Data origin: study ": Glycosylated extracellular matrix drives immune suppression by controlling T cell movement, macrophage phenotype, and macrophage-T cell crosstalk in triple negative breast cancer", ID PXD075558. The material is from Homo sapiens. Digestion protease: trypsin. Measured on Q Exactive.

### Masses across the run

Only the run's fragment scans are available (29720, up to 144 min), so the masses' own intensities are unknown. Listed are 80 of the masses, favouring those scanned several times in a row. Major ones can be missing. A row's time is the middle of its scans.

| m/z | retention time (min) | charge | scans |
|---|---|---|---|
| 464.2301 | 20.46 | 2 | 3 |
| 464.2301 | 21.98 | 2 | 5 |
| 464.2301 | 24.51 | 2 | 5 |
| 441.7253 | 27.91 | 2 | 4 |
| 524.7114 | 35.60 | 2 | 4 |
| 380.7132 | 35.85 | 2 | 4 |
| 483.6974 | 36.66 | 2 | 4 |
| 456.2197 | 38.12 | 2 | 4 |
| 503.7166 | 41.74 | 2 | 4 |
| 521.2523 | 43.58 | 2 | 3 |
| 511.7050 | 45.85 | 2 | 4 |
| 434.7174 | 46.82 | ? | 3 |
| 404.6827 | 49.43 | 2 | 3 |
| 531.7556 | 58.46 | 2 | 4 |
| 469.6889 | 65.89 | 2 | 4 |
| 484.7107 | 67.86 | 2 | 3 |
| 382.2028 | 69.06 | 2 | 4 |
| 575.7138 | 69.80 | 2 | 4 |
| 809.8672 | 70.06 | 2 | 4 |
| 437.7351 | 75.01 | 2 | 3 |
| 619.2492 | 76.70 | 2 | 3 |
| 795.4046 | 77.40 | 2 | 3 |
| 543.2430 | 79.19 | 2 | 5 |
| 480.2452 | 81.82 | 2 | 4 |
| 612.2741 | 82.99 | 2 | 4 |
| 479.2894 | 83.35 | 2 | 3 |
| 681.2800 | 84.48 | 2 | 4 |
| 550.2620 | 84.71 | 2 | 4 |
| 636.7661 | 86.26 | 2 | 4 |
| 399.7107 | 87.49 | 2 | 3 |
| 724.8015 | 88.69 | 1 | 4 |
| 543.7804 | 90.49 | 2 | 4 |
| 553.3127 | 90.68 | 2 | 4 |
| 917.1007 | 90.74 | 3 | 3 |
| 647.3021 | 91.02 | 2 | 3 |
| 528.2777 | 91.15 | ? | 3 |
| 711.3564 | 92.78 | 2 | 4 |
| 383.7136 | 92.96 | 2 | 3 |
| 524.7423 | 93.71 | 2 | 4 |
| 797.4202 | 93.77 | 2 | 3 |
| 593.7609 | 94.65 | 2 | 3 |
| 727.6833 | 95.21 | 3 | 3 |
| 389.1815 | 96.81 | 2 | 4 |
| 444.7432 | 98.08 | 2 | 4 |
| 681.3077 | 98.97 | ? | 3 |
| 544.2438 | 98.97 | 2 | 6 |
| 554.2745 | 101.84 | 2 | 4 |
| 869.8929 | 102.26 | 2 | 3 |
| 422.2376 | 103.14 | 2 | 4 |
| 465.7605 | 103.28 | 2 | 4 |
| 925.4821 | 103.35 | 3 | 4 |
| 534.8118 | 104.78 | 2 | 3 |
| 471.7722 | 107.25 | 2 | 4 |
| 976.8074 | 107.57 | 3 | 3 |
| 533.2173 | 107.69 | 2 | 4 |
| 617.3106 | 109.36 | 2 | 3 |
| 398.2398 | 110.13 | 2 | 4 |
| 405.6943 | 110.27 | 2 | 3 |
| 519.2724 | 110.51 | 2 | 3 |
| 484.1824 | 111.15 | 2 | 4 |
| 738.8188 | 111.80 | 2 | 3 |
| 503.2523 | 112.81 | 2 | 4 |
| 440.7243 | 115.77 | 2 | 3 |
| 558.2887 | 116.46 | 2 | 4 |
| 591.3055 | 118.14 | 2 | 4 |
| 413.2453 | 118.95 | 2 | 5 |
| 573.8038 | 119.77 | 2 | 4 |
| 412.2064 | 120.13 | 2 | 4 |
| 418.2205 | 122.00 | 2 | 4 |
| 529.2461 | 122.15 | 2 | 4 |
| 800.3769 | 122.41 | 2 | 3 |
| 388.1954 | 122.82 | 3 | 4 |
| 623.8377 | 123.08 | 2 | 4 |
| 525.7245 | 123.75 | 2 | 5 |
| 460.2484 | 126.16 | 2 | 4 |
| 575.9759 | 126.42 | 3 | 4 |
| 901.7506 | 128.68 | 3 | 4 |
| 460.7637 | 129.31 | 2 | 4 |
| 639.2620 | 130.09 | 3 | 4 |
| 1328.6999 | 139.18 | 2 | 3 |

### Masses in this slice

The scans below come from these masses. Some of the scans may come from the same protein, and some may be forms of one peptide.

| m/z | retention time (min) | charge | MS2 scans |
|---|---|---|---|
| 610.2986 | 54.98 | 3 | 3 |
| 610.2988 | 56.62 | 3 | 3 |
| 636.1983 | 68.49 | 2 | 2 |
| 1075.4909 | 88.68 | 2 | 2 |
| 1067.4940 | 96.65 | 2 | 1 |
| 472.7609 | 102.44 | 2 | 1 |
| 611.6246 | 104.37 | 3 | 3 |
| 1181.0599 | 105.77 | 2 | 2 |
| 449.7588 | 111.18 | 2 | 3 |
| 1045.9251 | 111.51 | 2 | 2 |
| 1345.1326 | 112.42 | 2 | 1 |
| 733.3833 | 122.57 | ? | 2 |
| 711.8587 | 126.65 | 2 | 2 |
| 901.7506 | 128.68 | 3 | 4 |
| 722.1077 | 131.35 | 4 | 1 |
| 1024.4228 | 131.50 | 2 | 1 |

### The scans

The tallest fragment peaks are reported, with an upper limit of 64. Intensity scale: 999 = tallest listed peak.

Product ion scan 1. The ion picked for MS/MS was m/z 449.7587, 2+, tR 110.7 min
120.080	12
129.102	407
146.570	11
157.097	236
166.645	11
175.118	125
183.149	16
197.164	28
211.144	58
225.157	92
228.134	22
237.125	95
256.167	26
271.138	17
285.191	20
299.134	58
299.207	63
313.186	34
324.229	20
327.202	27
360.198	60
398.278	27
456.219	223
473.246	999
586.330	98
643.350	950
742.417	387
Interpretation: GVVGLP[Oxidation]GQR (very likely)
Protein: Collagen alpha-1(I) chain (COL1A1, P02452)
Peak assignments: 175.118 (y1 +R), 360.198 (y3 +GQ), 473.246 (y4 +P[Oxidation]), 237.125 (y4++), 586.330 (y5 +L), 643.350 (y6 +G), 742.417 (y7 +V), 157.097 (b2 +GV), 256.167 (b3 +V), 313.186 (b4 +G), 456.219 (y4-NH3), 129.102 (a2), 285.191 (a4), 299.134 (P[Oxidation]GQ internal)

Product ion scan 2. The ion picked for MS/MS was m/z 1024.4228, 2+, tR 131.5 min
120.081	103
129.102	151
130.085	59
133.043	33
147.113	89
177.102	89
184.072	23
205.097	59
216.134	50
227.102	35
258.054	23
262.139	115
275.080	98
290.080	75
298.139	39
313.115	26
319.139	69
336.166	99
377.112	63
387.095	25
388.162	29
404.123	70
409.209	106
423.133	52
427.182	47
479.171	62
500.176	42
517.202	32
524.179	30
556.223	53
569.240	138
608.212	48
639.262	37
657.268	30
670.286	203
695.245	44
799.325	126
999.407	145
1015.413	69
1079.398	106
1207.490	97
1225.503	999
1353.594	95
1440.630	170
Interpretation: GFNC[Carbamidomethyl]ESKPEAEETC[Carbamidomethyl]FDK (near certain)
Protein: Fibronectin (FN1, P02751)
Peak assignments: 147.113 (y1 +K), 262.139 (y2 +D), 409.209 (y3 +F), 569.240 (y4 +C[Carbamidomethyl]), 670.286 (y5 +T), 799.325 (y6 +E), 999.407 (y8 +AE), 1225.503 (y10 +PE), 1353.594 (y11 +K), 1440.630 (y12 +S), 205.097 (b2 +GF), 319.139 (b3 +N), 479.171 (b4 +C[Carbamidomethyl]), 608.212 (b5 +E), 695.245 (b6 +S), 129.102 (y1-H2O), 130.085 (y1-NH3), 1207.490 (y10-H2O), 177.102 (a2), 1015.413 (precursor-H2O++), 216.134 (SK internal), 227.102 (PE internal), 275.080 (NC[Carbamidomethyl] internal), 290.080 (C[Carbamidomethyl]E internal), 298.139 (PEA internal), 377.112 (C[Carbamidomethyl]ES internal), 404.123 (NC[Carbamidomethyl]E internal), 423.133 (C[Carbamidomethyl]FD internal), 427.182 (PEAE internal), 524.179 (TC[Carbamidomethyl]FD internal), 556.223 (PEAEE internal), 657.268 (PEAEET internal), 120.081 (immonium F), 133.043 (immonium C(cam))

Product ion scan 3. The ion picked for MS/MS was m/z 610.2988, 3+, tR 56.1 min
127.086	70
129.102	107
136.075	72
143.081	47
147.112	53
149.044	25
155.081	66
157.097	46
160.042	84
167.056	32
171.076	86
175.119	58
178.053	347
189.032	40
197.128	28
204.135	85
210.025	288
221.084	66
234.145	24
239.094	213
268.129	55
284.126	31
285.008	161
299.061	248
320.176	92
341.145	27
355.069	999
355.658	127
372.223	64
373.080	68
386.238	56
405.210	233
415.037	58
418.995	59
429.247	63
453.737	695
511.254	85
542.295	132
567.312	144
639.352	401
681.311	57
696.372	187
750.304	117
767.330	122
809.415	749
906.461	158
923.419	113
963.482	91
Interpretation: VGP[Oxidation]P[Oxidation]GPSGNAGPP[Oxidation]GPP[Oxidation]GPAGK (long shot) or VGPP[Oxidation]GP[Oxidation]SGNAGPP[Oxidation]GPP[Oxidation]GPAGK (long shot)
The peaks do not settle the modification site.
Protein: Collagen alpha-1(I) chain (COL1A1, P02452), if the peptide is right
Peak assignments (top candidate): 147.112 (y1 +K), 204.135 (y2 +G), 372.223 (y4 +PA), 429.247 (y5 +G), 542.295 (y6 +P[Oxidation]), 639.352 (y7 +P), 320.176 (y7++), 696.372 (y8 +G), 809.415 (y9 +P[Oxidation]), 405.210 (y9++), 906.461 (y10 +P), 453.737 (y10++), 963.482 (y11 +G), 157.097 (b2 +VG), 681.311 (b8), 923.419 (b11 +NAG), 129.102 (a2), 127.086 (GP-CO internal), 143.081 (GP[Oxidation]-CO internal), 155.081 (GP internal), 171.076 (GP[Oxidation] internal), 268.129 (P[Oxidation]GP internal), 284.126 (GP[Oxidation]P[Oxidation] internal), 341.145 (GP[Oxidation]P[Oxidation]G internal)

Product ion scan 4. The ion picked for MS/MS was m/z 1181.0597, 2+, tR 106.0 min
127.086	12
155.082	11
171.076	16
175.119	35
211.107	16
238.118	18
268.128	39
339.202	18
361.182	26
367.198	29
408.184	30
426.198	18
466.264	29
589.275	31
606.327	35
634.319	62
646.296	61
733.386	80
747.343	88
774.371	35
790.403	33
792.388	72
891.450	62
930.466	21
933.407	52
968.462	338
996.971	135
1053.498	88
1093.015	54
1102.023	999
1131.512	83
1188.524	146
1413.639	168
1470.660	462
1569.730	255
Interpretation: TGPP[Oxidation]GPP[Oxidation]GVVGPQGPTGETGPMGER (likely)
Protein: Collagen alpha-1(V) chain (COL5A1, P20908), if the peptide is right
Peak assignments: 175.119 (y1 +R), 361.182 (y3 +GE), 589.275 (y5 +PM), 646.296 (y6 +G), 747.343 (y7 +T), 933.407 (y9 +GE), 1131.512 (y11 +PT), 1188.524 (y12 +G), 1413.639 (y14 +PQ), 1470.660 (y15 +G), 1569.730 (y16 +V), 968.462 (y20++), 996.971 (y21++ +G), 1053.498 (y22++ +P[Oxidation]), 1102.023 (y23++ +P), 426.198 (b5), 792.388 (b9), 891.450 (b10 +V), 1093.015 (y23-H2O++), 238.118 (b3-H2O), 408.184 (b5-H2O), 774.371 (b9-H2O), 930.466 (b11-H2O), 127.086 (GP-CO internal), 155.082 (GP internal), 171.076 (P[Oxidation]G internal), 211.107 (PP[Oxidation] internal), 268.128 (GPP[Oxidation] internal), 367.198 (PP[Oxidation]GV internal), 466.264 (PP[Oxidation]GVV internal)

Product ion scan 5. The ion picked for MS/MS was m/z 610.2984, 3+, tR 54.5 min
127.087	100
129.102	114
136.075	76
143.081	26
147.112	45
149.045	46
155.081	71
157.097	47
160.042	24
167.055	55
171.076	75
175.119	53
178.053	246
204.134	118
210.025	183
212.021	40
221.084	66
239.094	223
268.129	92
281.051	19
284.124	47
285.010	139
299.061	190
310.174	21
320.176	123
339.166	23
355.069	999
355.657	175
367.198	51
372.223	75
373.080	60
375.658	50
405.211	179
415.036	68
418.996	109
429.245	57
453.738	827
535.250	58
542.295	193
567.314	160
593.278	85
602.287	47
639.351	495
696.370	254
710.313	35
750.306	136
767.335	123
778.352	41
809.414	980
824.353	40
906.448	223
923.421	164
Interpretation: VGPP[Oxidation]GP[Oxidation]SGNAGPP[Oxidation]GPP[Oxidation]GPAGK (toss-up) or VGP[Oxidation]P[Oxidation]GPSGNAGPP[Oxidation]GPP[Oxidation]GPAGK (long shot)
The peaks do not settle the modification site.
Protein: Collagen alpha-1(I) chain (COL1A1, P02452), if the peptide is right
Peak assignments (top candidate): 147.112 (y1 +K), 204.134 (y2 +G), 372.223 (y4 +PA), 429.245 (y5 +G), 542.295 (y6 +P[Oxidation]), 639.351 (y7 +P), 320.176 (y7++), 696.370 (y8 +G), 809.414 (y9 +P[Oxidation]), 405.211 (y9++), 453.738 (y10++ +P), 157.097 (b2 +VG), 367.198 (b4 +PP[Oxidation]), 923.421 (b11), 129.102 (a2), 127.087 (GP-CO internal), 143.081 (P[Oxidation]G-CO internal), 155.081 (GP internal), 171.076 (P[Oxidation]G internal), 268.129 (GPP[Oxidation] internal), 284.124 (P[Oxidation]GP[Oxidation] internal), 339.166 (AGPP[Oxidation] internal), 535.250 (PP[Oxidation]GPP[Oxidation]G internal)

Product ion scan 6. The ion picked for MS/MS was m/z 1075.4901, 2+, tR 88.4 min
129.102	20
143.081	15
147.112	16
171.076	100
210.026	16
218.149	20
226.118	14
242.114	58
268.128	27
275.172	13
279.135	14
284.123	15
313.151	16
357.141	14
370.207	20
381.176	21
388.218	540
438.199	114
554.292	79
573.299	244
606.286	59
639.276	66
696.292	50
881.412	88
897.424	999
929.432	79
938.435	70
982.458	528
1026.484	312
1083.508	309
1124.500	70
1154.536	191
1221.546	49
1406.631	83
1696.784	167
Interpretation: GEP[Oxidation]GPP[Oxidation]GPAGFAGPP[Oxidation]GADGQP[Oxidation]GAK (likely)
Protein: Collagen alpha-1(I) chain (COL1A1, P02452), if the peptide is right
Peak assignments: 147.112 (y1 +K), 218.149 (y2 +A), 275.172 (y3 +G), 388.218 (y4 +P[Oxidation]), 573.299 (y6 +GQ), 929.432 (y10), 1026.484 (y11 +P), 1083.508 (y12 +G), 1154.536 (y13 +A), 1696.784 (y19), 897.424 (y20++ +P), 982.458 (y22++ +P[Oxidation]G), 357.141 (b4), 1124.500 (b13), 1221.546 (b14 +P), 129.102 (y1-H2O), 370.207 (y4-H2O), 143.081 (P[Oxidation]G-CO internal), 171.076 (P[Oxidation]G internal), 226.118 (GPA internal), 242.114 (QP[Oxidation] internal), 268.128 (P[Oxidation]GP internal), 381.176 (P[Oxidation]GPP[Oxidation] internal), 438.199 (P[Oxidation]GPP[Oxidation]G internal)

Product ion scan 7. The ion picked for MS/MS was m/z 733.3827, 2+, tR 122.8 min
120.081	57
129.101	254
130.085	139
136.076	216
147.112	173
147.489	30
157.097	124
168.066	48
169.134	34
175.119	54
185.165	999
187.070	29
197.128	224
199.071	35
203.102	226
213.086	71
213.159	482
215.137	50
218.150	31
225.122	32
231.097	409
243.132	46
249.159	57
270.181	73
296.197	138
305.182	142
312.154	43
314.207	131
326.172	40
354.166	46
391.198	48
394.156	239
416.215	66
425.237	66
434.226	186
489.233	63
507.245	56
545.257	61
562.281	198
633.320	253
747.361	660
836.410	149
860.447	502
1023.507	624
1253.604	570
Interpretation: VITEYLNAQESAK (near certain)
Protein: Staphylococcal nuclease domain-containing protein 1 (SND1, Q7KZF4)
Peak assignments: 147.112 (y1 +K), 218.150 (y2 +A), 305.182 (y3 +S), 434.226 (y4 +E), 562.281 (y5 +Q), 633.320 (y6 +A), 747.361 (y7 +N), 860.447 (y8 +L), 1023.507 (y9 +Y), 1253.604 (y11 +TE), 213.159 (b2 +VI), 314.207 (b3 +T), 129.101 (y1-H2O), 130.085 (y1-NH3), 416.215 (y4-H2O), 545.257 (y5-NH3), 296.197 (b3-H2O), 425.237 (b4-H2O), 185.165 (a2), 197.128 (IT-H2O internal), 203.102 (TE-CO internal), 213.086 (TE-H2O internal), 215.137 (IT internal), 231.097 (TE internal), 391.198 (YLN internal), 507.245 (ITEY internal), 136.076 (immonium Y)

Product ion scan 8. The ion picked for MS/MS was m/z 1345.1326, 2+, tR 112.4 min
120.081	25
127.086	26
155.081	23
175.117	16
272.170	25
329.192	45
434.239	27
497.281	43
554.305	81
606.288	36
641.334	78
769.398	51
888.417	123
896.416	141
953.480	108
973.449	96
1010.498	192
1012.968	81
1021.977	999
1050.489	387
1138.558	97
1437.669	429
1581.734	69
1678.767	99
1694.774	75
Interpretation: GFSGLQGPP[Oxidation]GPPGSP[Oxidation]GEQGPSGASGPAGPR (toss-up) or GFSGLQGPPGPP[Oxidation]GSP[Oxidation]GEQGPSGASGPAGPR (long shot)
The peaks do not settle the modification site.
Protein: Collagen alpha-1(I) chain (COL1A1, P02452), if the peptide is right
Peak assignments (top candidate): 175.117 (y1 +R), 272.170 (y2 +P), 329.192 (y3 +G), 497.281 (y5 +PA), 554.305 (y6 +G), 641.334 (y7 +S), 769.398 (y9 +GA), 953.480 (y11 +PS), 1010.498 (y12 +G), 1138.558 (y13 +Q), 1437.669 (y16 +P[Oxidation]GE), 1581.734 (y18 +GS), 1678.767 (y19 +P), 888.417 (y20++ +P), 973.449 (y22++ +P[Oxidation]G), 1021.977 (y23++ +P), 1050.489 (y24++ +G), 1012.968 (y23-H2O++), 896.416 (b10-H2O), 127.086 (GP-CO internal), 155.081 (GP internal), 120.081 (immonium F)

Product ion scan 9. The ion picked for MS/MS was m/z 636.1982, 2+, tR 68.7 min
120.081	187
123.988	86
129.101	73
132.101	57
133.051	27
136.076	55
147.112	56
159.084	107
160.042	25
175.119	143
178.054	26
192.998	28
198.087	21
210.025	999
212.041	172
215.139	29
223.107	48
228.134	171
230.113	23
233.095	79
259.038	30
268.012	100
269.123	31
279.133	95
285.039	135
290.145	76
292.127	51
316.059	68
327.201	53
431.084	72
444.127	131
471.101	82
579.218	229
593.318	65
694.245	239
Interpretation: C[Pyro-carbamidomethyl]DGDFDC[Carbamidomethyl]EDR (likely)
Protein: Basement membrane-specific heparan sulfate proteoglycan core protein (HSPG2, P98160), if the peptide is right
Peak assignments: 175.119 (y1 +R), 290.145 (y2 +D), 579.218 (y4 +C[Carbamidomethyl]E), 694.245 (y5 +D), 259.038 (b2 +C[Pyro-carbamidomethyl]D), 316.059 (b3 +G), 431.084 (b4 +D), 120.081 (immonium F)

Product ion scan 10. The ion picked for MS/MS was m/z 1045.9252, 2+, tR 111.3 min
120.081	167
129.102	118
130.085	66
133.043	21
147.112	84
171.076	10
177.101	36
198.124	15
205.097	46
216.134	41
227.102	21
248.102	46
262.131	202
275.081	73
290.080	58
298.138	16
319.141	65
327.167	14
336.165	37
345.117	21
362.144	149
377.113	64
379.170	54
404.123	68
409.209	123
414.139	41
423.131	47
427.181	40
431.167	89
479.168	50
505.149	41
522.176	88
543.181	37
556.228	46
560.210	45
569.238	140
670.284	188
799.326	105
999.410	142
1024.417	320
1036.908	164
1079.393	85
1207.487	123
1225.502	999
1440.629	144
Compared with scan 2, the neutral mass is about 43.00 Da heavier. Recurring here: that scan's y1, y3, y4, y5, y6, y8, y10 and y12. Moved by the same mass: that scan's b2 to 248.102, b3 to 362.144, b4 to 522.176.
Interpretation: [Carbamyl]-GFNC[Carbamidomethyl]ESKPEAEETC[Carbamidomethyl]FDK (very likely)
Protein: Fibronectin (FN1, P02751)
Peak assignments: 147.112 (y1 +K), 409.209 (y3 +FD), 569.238 (y4 +C[Carbamidomethyl]), 670.284 (y5 +T), 799.326 (y6 +E), 999.410 (y8 +AE), 1225.502 (y10 +PE), 1440.629 (y12 +SK), 248.102 (b2 +[Carbamyl]-GF), 362.144 (b3 +N), 522.176 (b4 +C[Carbamidomethyl]), 129.102 (y1-H2O), 130.085 (y1-NH3), 1207.487 (y10-H2O), 345.117 (b3-NH3), 505.149 (b4-NH3), 198.124 (SK-H2O internal), 216.134 (SK internal), 227.102 (PE internal), 275.081 (NC[Carbamidomethyl] internal), 290.080 (C[Carbamidomethyl]E internal), 298.138 (PEA internal), 377.113 (C[Carbamidomethyl]ES internal), 404.123 (NC[Carbamidomethyl]E internal), 423.131 (C[Carbamidomethyl]FD internal), 427.181 (PEAE internal), 556.228 (PEAEE internal), 120.081 (immonium F), 133.043 (immonium C(cam))

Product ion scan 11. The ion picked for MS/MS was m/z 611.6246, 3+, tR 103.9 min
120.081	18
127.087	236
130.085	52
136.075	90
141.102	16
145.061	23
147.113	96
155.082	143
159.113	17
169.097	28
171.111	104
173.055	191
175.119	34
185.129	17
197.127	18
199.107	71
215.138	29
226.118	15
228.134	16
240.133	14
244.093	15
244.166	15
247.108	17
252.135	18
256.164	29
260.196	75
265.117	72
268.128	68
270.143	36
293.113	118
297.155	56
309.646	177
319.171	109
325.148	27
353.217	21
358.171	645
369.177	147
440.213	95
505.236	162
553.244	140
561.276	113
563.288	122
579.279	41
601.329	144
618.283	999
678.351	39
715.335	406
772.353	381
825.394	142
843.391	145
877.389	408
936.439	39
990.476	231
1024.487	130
Interpretation: GPP[Oxidation]GPMGPP[Oxidation]GLAGPP[Oxidation]GESGR (likely)
Protein: Collagen alpha-1(I) chain (COL1A1, P02452), if the peptide is right
Peak assignments: 175.119 (y1 +R), 319.171 (y3 +SG), 505.236 (y5 +GE), 618.283 (y6 +P[Oxidation]), 309.646 (y6++), 715.335 (y7 +P), 358.171 (y7++), 772.353 (y8 +G), 843.391 (y9 +A), 155.082 (b2 +GP), 268.128 (b3 +P[Oxidation]), 325.148 (b4 +G), 553.244 (b6 +PM), 877.389 (b10), 990.476 (b11 +L), 825.394 (y9-H2O), 127.087 (a2), 240.133 (a3), 297.155 (a4), 145.061 (SG internal), 171.111 (GL internal), 185.129 (LA internal), 226.118 (AGP internal)

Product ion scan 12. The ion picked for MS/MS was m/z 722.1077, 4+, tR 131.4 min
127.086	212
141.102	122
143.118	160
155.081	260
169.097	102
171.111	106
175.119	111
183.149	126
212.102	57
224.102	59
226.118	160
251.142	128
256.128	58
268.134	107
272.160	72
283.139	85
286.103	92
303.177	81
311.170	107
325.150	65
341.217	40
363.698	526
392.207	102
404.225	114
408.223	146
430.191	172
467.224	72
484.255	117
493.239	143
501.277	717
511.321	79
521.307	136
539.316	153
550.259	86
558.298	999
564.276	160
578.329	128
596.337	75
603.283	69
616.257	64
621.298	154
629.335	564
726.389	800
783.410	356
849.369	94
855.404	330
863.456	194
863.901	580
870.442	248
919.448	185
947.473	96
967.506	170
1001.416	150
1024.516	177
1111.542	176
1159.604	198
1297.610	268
Interpretation: GLTGPIGPP[Oxidation]GP[Oxidation]AGAP[Oxidation]GDKGESGPSGPAGPTGAR (long shot) or GLTGPIGPP[Oxidation]GPAGAP[Oxidation]GDKGESGP[Oxidation]SGPAGPTGAR (long shot) or GLTGPIGP[Oxidation]P[Oxidation]GPAGAP[Oxidation]GDKGESGPSGPAGPTGAR (long shot)
The peaks do not settle the modification site.
Protein: Collagen alpha-1(I) chain (COL1A1, P02452), if the peptide is right
Peak assignments (top candidate): 175.119 (y1 +R), 303.177 (y3 +GA), 404.225 (y4 +T), 501.277 (y5 +P), 251.142 (y5++), 558.298 (y6 +G), 629.335 (y7 +A), 726.389 (y8 +P), 363.698 (y8++), 783.410 (y9 +G), 392.207 (y9++), 870.442 (y10 +S), 484.255 (y11++ +P), 1024.516 (y12 +G), 1111.542 (y13 +S), 1297.610 (y15 +GE), 171.111 (b2 +GL), 272.160 (b3 +T), 539.316 (b6 +GPI), 596.337 (b7 +G), 863.456 (b10 +PP[Oxidation]G), 311.170 (b4-H2O), 408.223 (b5-H2O), 521.307 (b6-H2O), 578.329 (b7-H2O), 143.118 (a2), 511.321 (a6), 127.086 (GP-CO internal), 141.102 (PA-CO internal), 155.081 (GP internal), 169.097 (PA internal), 226.118 (GPA internal), 256.128 (TGP internal), 283.139 (GPAG internal), 286.103 (P[Oxidation]GD internal), 325.150 (GPP[Oxidation]G internal), 430.191 (DKGE internal), 467.224 (PSGPAG internal)

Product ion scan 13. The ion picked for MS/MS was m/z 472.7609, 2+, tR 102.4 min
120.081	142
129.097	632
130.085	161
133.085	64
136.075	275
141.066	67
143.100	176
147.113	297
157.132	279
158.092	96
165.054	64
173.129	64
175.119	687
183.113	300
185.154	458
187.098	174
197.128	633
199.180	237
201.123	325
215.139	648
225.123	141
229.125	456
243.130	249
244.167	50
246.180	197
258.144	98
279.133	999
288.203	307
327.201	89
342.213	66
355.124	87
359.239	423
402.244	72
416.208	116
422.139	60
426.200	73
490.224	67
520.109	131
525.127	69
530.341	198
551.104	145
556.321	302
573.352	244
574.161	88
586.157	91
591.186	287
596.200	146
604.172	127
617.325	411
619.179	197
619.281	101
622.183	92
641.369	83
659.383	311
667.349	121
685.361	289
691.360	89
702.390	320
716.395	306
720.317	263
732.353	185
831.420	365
Interpretation: IEEERLR (very likely)
Protein: Golgi resident protein GCP60 (ACBD3, Q9H3P7)
Peak assignments: 175.119 (y1 +R), 288.203 (y2 +L), 573.352 (y4 +ER), 702.390 (y5 +E), 831.420 (y6 +E), 243.130 (b2 +IE), 158.092 (y1-NH3), 556.321 (y4-NH3), 685.361 (y5-NH3), 225.123 (b2-H2O), 215.139 (a2)

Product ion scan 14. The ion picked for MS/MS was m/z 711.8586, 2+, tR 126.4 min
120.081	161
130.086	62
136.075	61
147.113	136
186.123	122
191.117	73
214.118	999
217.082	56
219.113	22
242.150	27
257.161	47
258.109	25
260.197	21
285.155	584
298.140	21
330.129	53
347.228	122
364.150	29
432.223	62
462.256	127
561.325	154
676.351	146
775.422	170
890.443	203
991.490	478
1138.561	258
Interpretation: [Carbamyl]-GLAFTDVDVDSIK (very likely)
Protein: Fibronectin (FN1, P02751)
Peak assignments: 147.113 (y1 +K), 260.197 (y2 +I), 347.228 (y3 +S), 462.256 (y4 +D), 561.325 (y5 +V), 676.351 (y6 +D), 775.422 (y7 +V), 890.443 (y8 +D), 991.490 (y9 +T), 1138.561 (y10 +F), 214.118 (b2 +[Carbamyl]-GL), 285.155 (b3 +A), 432.223 (b4 +F), 130.086 (y1-NH3), 186.123 (a2), 257.161 (a3), 191.117 (AF-CO internal), 217.082 (TD internal), 219.113 (AF internal), 330.129 (DVD internal), 364.150 (FTD internal), 120.081 (immonium F)

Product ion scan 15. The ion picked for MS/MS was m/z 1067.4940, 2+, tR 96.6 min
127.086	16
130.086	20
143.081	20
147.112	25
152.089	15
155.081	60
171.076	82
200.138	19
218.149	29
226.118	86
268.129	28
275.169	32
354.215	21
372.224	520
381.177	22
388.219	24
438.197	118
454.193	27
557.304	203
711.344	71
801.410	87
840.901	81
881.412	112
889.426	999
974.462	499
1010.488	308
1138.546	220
Interpretation: GEP[Oxidation]GPP[Oxidation]GPAGFAGPP[Oxidation]GADGQPGAK (long shot)
Protein: Collagen alpha-1(I) chain (COL1A1, P02452), if the peptide is right
Peak assignments: 147.112 (y1 +K), 218.149 (y2 +A), 275.169 (y3 +G), 372.224 (y4 +P), 557.304 (y6 +GQ), 1010.488 (y11), 1138.546 (y13 +AG), 840.901 (y19++), 889.426 (y20++ +P), 974.462 (y22++ +P[Oxidation]G), 454.193 (b5), 130.086 (y1-NH3), 200.138 (y2-H2O), 354.215 (y4-H2O), 127.086 (GP-CO internal), 143.081 (P[Oxidation]G-CO internal), 155.081 (GP internal), 171.076 (P[Oxidation]G internal), 226.118 (QP internal), 268.129 (P[Oxidation]GP internal), 381.177 (P[Oxidation]GPP[Oxidation] internal), 438.197 (P[Oxidation]GPP[Oxidation]G internal)

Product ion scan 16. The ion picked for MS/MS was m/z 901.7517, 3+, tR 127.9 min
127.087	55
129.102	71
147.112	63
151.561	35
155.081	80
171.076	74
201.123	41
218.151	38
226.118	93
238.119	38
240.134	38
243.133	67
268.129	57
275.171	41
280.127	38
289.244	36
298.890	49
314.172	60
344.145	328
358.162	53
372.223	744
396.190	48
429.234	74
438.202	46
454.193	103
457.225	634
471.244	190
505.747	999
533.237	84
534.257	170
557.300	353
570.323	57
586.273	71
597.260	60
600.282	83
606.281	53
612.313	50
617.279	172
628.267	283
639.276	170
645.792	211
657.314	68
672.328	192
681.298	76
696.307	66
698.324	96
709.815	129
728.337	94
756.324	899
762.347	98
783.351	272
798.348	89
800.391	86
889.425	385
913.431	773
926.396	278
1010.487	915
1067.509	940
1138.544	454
Interpretation: GAP[Oxidation]GDRGEP[Oxidation]GPP[Oxidation]GPAGFAGPP[Oxidation]GADGQPGAK (likely)
Protein: Collagen alpha-1(I) chain (COL1A1, P02452), if the peptide is right
Peak assignments: 147.112 (y1 +K), 218.151 (y2 +A), 275.171 (y3 +G), 372.223 (y4 +P), 557.300 (y6 +GQ), 672.328 (y7 +D), 800.391 (y9 +GA), 913.431 (y10 +P[Oxidation]), 457.225 (y10++), 1010.487 (y11 +P), 505.747 (y11++), 1067.509 (y12 +G), 534.257 (y12++), 1138.544 (y13 +A), 889.425 (y20++), 756.324 (b8), 926.396 (b10 +P[Oxidation]G), 597.260 (b13++ +PP[Oxidation]G), 645.792 (b14++ +P), 709.815 (b16++ +AG), 783.351 (b17++ +F), 129.102 (y1-H2O), 201.123 (y2-NH3), 127.087 (GP-CO internal), 155.081 (GP internal), 171.076 (P[Oxidation]G internal), 226.118 (QP internal), 268.129 (P[Oxidation]GP internal), 454.193 (PP[Oxidation]GAD internal), 628.267 (P[Oxidation]GDRGE internal)

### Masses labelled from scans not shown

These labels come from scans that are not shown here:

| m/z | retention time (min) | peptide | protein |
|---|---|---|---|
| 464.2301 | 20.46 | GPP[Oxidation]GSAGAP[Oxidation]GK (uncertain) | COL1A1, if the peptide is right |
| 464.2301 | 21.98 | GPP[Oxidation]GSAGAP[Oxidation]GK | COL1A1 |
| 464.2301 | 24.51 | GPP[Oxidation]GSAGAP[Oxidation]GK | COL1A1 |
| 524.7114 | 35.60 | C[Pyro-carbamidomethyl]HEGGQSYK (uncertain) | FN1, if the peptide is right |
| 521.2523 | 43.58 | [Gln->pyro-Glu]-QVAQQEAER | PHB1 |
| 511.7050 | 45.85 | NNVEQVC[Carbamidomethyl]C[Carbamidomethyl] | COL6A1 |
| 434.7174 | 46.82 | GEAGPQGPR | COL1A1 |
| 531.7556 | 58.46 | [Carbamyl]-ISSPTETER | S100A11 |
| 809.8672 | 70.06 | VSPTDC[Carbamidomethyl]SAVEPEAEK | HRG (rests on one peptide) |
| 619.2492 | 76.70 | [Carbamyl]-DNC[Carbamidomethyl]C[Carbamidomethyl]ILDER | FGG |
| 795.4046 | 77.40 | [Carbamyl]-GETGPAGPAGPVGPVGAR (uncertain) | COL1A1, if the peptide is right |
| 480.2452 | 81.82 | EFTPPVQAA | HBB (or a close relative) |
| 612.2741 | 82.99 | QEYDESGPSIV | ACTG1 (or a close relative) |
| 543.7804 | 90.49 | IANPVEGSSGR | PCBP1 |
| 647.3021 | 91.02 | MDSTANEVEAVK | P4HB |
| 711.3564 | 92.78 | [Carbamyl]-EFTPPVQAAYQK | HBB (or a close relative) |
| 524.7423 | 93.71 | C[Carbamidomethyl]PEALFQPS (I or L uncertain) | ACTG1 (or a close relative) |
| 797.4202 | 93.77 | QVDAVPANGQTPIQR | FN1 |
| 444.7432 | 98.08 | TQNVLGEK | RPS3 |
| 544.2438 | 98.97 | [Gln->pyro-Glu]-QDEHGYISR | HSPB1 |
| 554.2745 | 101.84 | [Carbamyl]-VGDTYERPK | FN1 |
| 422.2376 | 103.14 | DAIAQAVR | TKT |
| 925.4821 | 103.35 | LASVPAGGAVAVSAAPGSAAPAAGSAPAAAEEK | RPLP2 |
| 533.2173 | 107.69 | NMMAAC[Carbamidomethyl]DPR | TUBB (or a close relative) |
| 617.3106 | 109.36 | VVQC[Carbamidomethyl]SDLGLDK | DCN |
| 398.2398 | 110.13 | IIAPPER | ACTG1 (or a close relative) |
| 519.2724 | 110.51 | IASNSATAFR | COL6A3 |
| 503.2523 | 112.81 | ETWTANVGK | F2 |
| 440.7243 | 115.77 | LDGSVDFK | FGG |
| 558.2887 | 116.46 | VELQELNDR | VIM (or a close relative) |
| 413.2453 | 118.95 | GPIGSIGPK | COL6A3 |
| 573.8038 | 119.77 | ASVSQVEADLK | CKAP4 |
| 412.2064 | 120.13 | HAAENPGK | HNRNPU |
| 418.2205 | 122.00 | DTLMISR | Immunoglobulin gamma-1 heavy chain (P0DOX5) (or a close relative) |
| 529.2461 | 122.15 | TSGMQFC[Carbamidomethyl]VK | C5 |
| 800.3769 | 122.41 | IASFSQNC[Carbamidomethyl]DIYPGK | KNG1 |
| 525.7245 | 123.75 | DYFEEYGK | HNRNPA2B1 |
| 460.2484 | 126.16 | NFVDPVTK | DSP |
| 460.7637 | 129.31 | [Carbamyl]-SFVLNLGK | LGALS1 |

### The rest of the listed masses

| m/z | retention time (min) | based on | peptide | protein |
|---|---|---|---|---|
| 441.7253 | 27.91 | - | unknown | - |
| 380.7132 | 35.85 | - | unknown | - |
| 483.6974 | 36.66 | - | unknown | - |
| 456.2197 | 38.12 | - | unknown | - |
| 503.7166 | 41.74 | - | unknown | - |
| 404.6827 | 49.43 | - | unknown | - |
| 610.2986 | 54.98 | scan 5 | VGPP[Oxidation]GP[Oxidation]SGNAGPP[Oxidation]GPP[Oxidation]GPAGK (only a guess) | COL1A1, if the peptide is right |
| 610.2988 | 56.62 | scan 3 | VGP[Oxidation]P[Oxidation]GPSGNAGPP[Oxidation]GPP[Oxidation]GPAGK (only a guess) | COL1A1, if the peptide is right |
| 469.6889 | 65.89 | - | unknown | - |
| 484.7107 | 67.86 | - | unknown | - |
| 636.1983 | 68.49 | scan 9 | C[Pyro-carbamidomethyl]DGDFDC[Carbamidomethyl]EDR (uncertain) | HSPG2, if the peptide is right |
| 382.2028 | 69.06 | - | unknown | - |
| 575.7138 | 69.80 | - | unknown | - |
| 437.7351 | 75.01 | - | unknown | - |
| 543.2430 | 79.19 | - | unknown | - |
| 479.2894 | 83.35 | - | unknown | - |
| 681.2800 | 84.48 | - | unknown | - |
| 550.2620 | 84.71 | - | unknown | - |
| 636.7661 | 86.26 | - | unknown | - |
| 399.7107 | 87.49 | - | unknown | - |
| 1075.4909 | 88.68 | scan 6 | GEP[Oxidation]GPP[Oxidation]GPAGFAGPP[Oxidation]GADGQP[Oxidation]GAK (uncertain) | COL1A1, if the peptide is right |
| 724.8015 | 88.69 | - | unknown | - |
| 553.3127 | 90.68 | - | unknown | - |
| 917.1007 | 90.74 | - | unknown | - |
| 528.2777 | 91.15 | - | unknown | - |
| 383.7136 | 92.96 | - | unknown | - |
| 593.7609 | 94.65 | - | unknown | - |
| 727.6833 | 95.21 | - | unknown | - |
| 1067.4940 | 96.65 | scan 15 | GEP[Oxidation]GPP[Oxidation]GPAGFAGPP[Oxidation]GADGQPGAK (only a guess) | COL1A1, if the peptide is right |
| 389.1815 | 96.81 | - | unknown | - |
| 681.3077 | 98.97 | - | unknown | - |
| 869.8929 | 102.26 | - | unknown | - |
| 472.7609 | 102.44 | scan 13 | IEEERLR | ACBD3 |
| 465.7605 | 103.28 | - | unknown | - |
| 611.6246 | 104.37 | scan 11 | GPP[Oxidation]GPMGPP[Oxidation]GLAGPP[Oxidation]GESGR (uncertain) | COL1A1, if the peptide is right |
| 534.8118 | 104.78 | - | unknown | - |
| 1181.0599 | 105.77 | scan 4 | TGPP[Oxidation]GPP[Oxidation]GVVGPQGPTGETGPMGER (uncertain) | COL5A1, if the peptide is right |
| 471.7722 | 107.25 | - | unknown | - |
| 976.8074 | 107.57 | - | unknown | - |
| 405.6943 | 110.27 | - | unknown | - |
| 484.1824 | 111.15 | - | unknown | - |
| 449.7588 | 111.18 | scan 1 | GVVGLP[Oxidation]GQR | COL1A1 |
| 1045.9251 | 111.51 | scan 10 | [Carbamyl]-GFNC[Carbamidomethyl]ESKPEAEETC[Carbamidomethyl]FDK | FN1 |
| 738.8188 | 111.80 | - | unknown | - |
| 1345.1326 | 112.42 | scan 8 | GFSGLQGPP[Oxidation]GPPGSP[Oxidation]GEQGPSGASGPAGPR (uncertain) | COL1A1, if the peptide is right |
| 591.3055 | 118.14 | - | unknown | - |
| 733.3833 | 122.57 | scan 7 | VITEYLNAQESAK | SND1 |
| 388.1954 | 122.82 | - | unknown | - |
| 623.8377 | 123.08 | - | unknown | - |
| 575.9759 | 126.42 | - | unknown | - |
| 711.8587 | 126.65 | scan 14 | [Carbamyl]-GLAFTDVDVDSIK | FN1 |
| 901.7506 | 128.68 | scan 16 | GAP[Oxidation]GDRGEP[Oxidation]GPP[Oxidation]GPAGFAGPP[Oxidation]GADGQPGAK (uncertain) | COL1A1, if the peptide is right |
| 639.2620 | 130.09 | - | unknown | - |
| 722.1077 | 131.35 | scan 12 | GLTGPIGPP[Oxidation]GP[Oxidation]AGAP[Oxidation]GDKGESGPSGPAGPTGAR (only a guess) | COL1A1, if the peptide is right |
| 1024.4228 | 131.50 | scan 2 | GFNC[Carbamidomethyl]ESKPEAEETC[Carbamidomethyl]FDK | FN1 |
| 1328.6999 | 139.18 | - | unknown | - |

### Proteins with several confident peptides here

- Scans 2, 10 and 14: 2 peptides of Fibronectin (FN1, P02751). These scans cover residues 84-100 and 1728-1740 of its 2477 residues.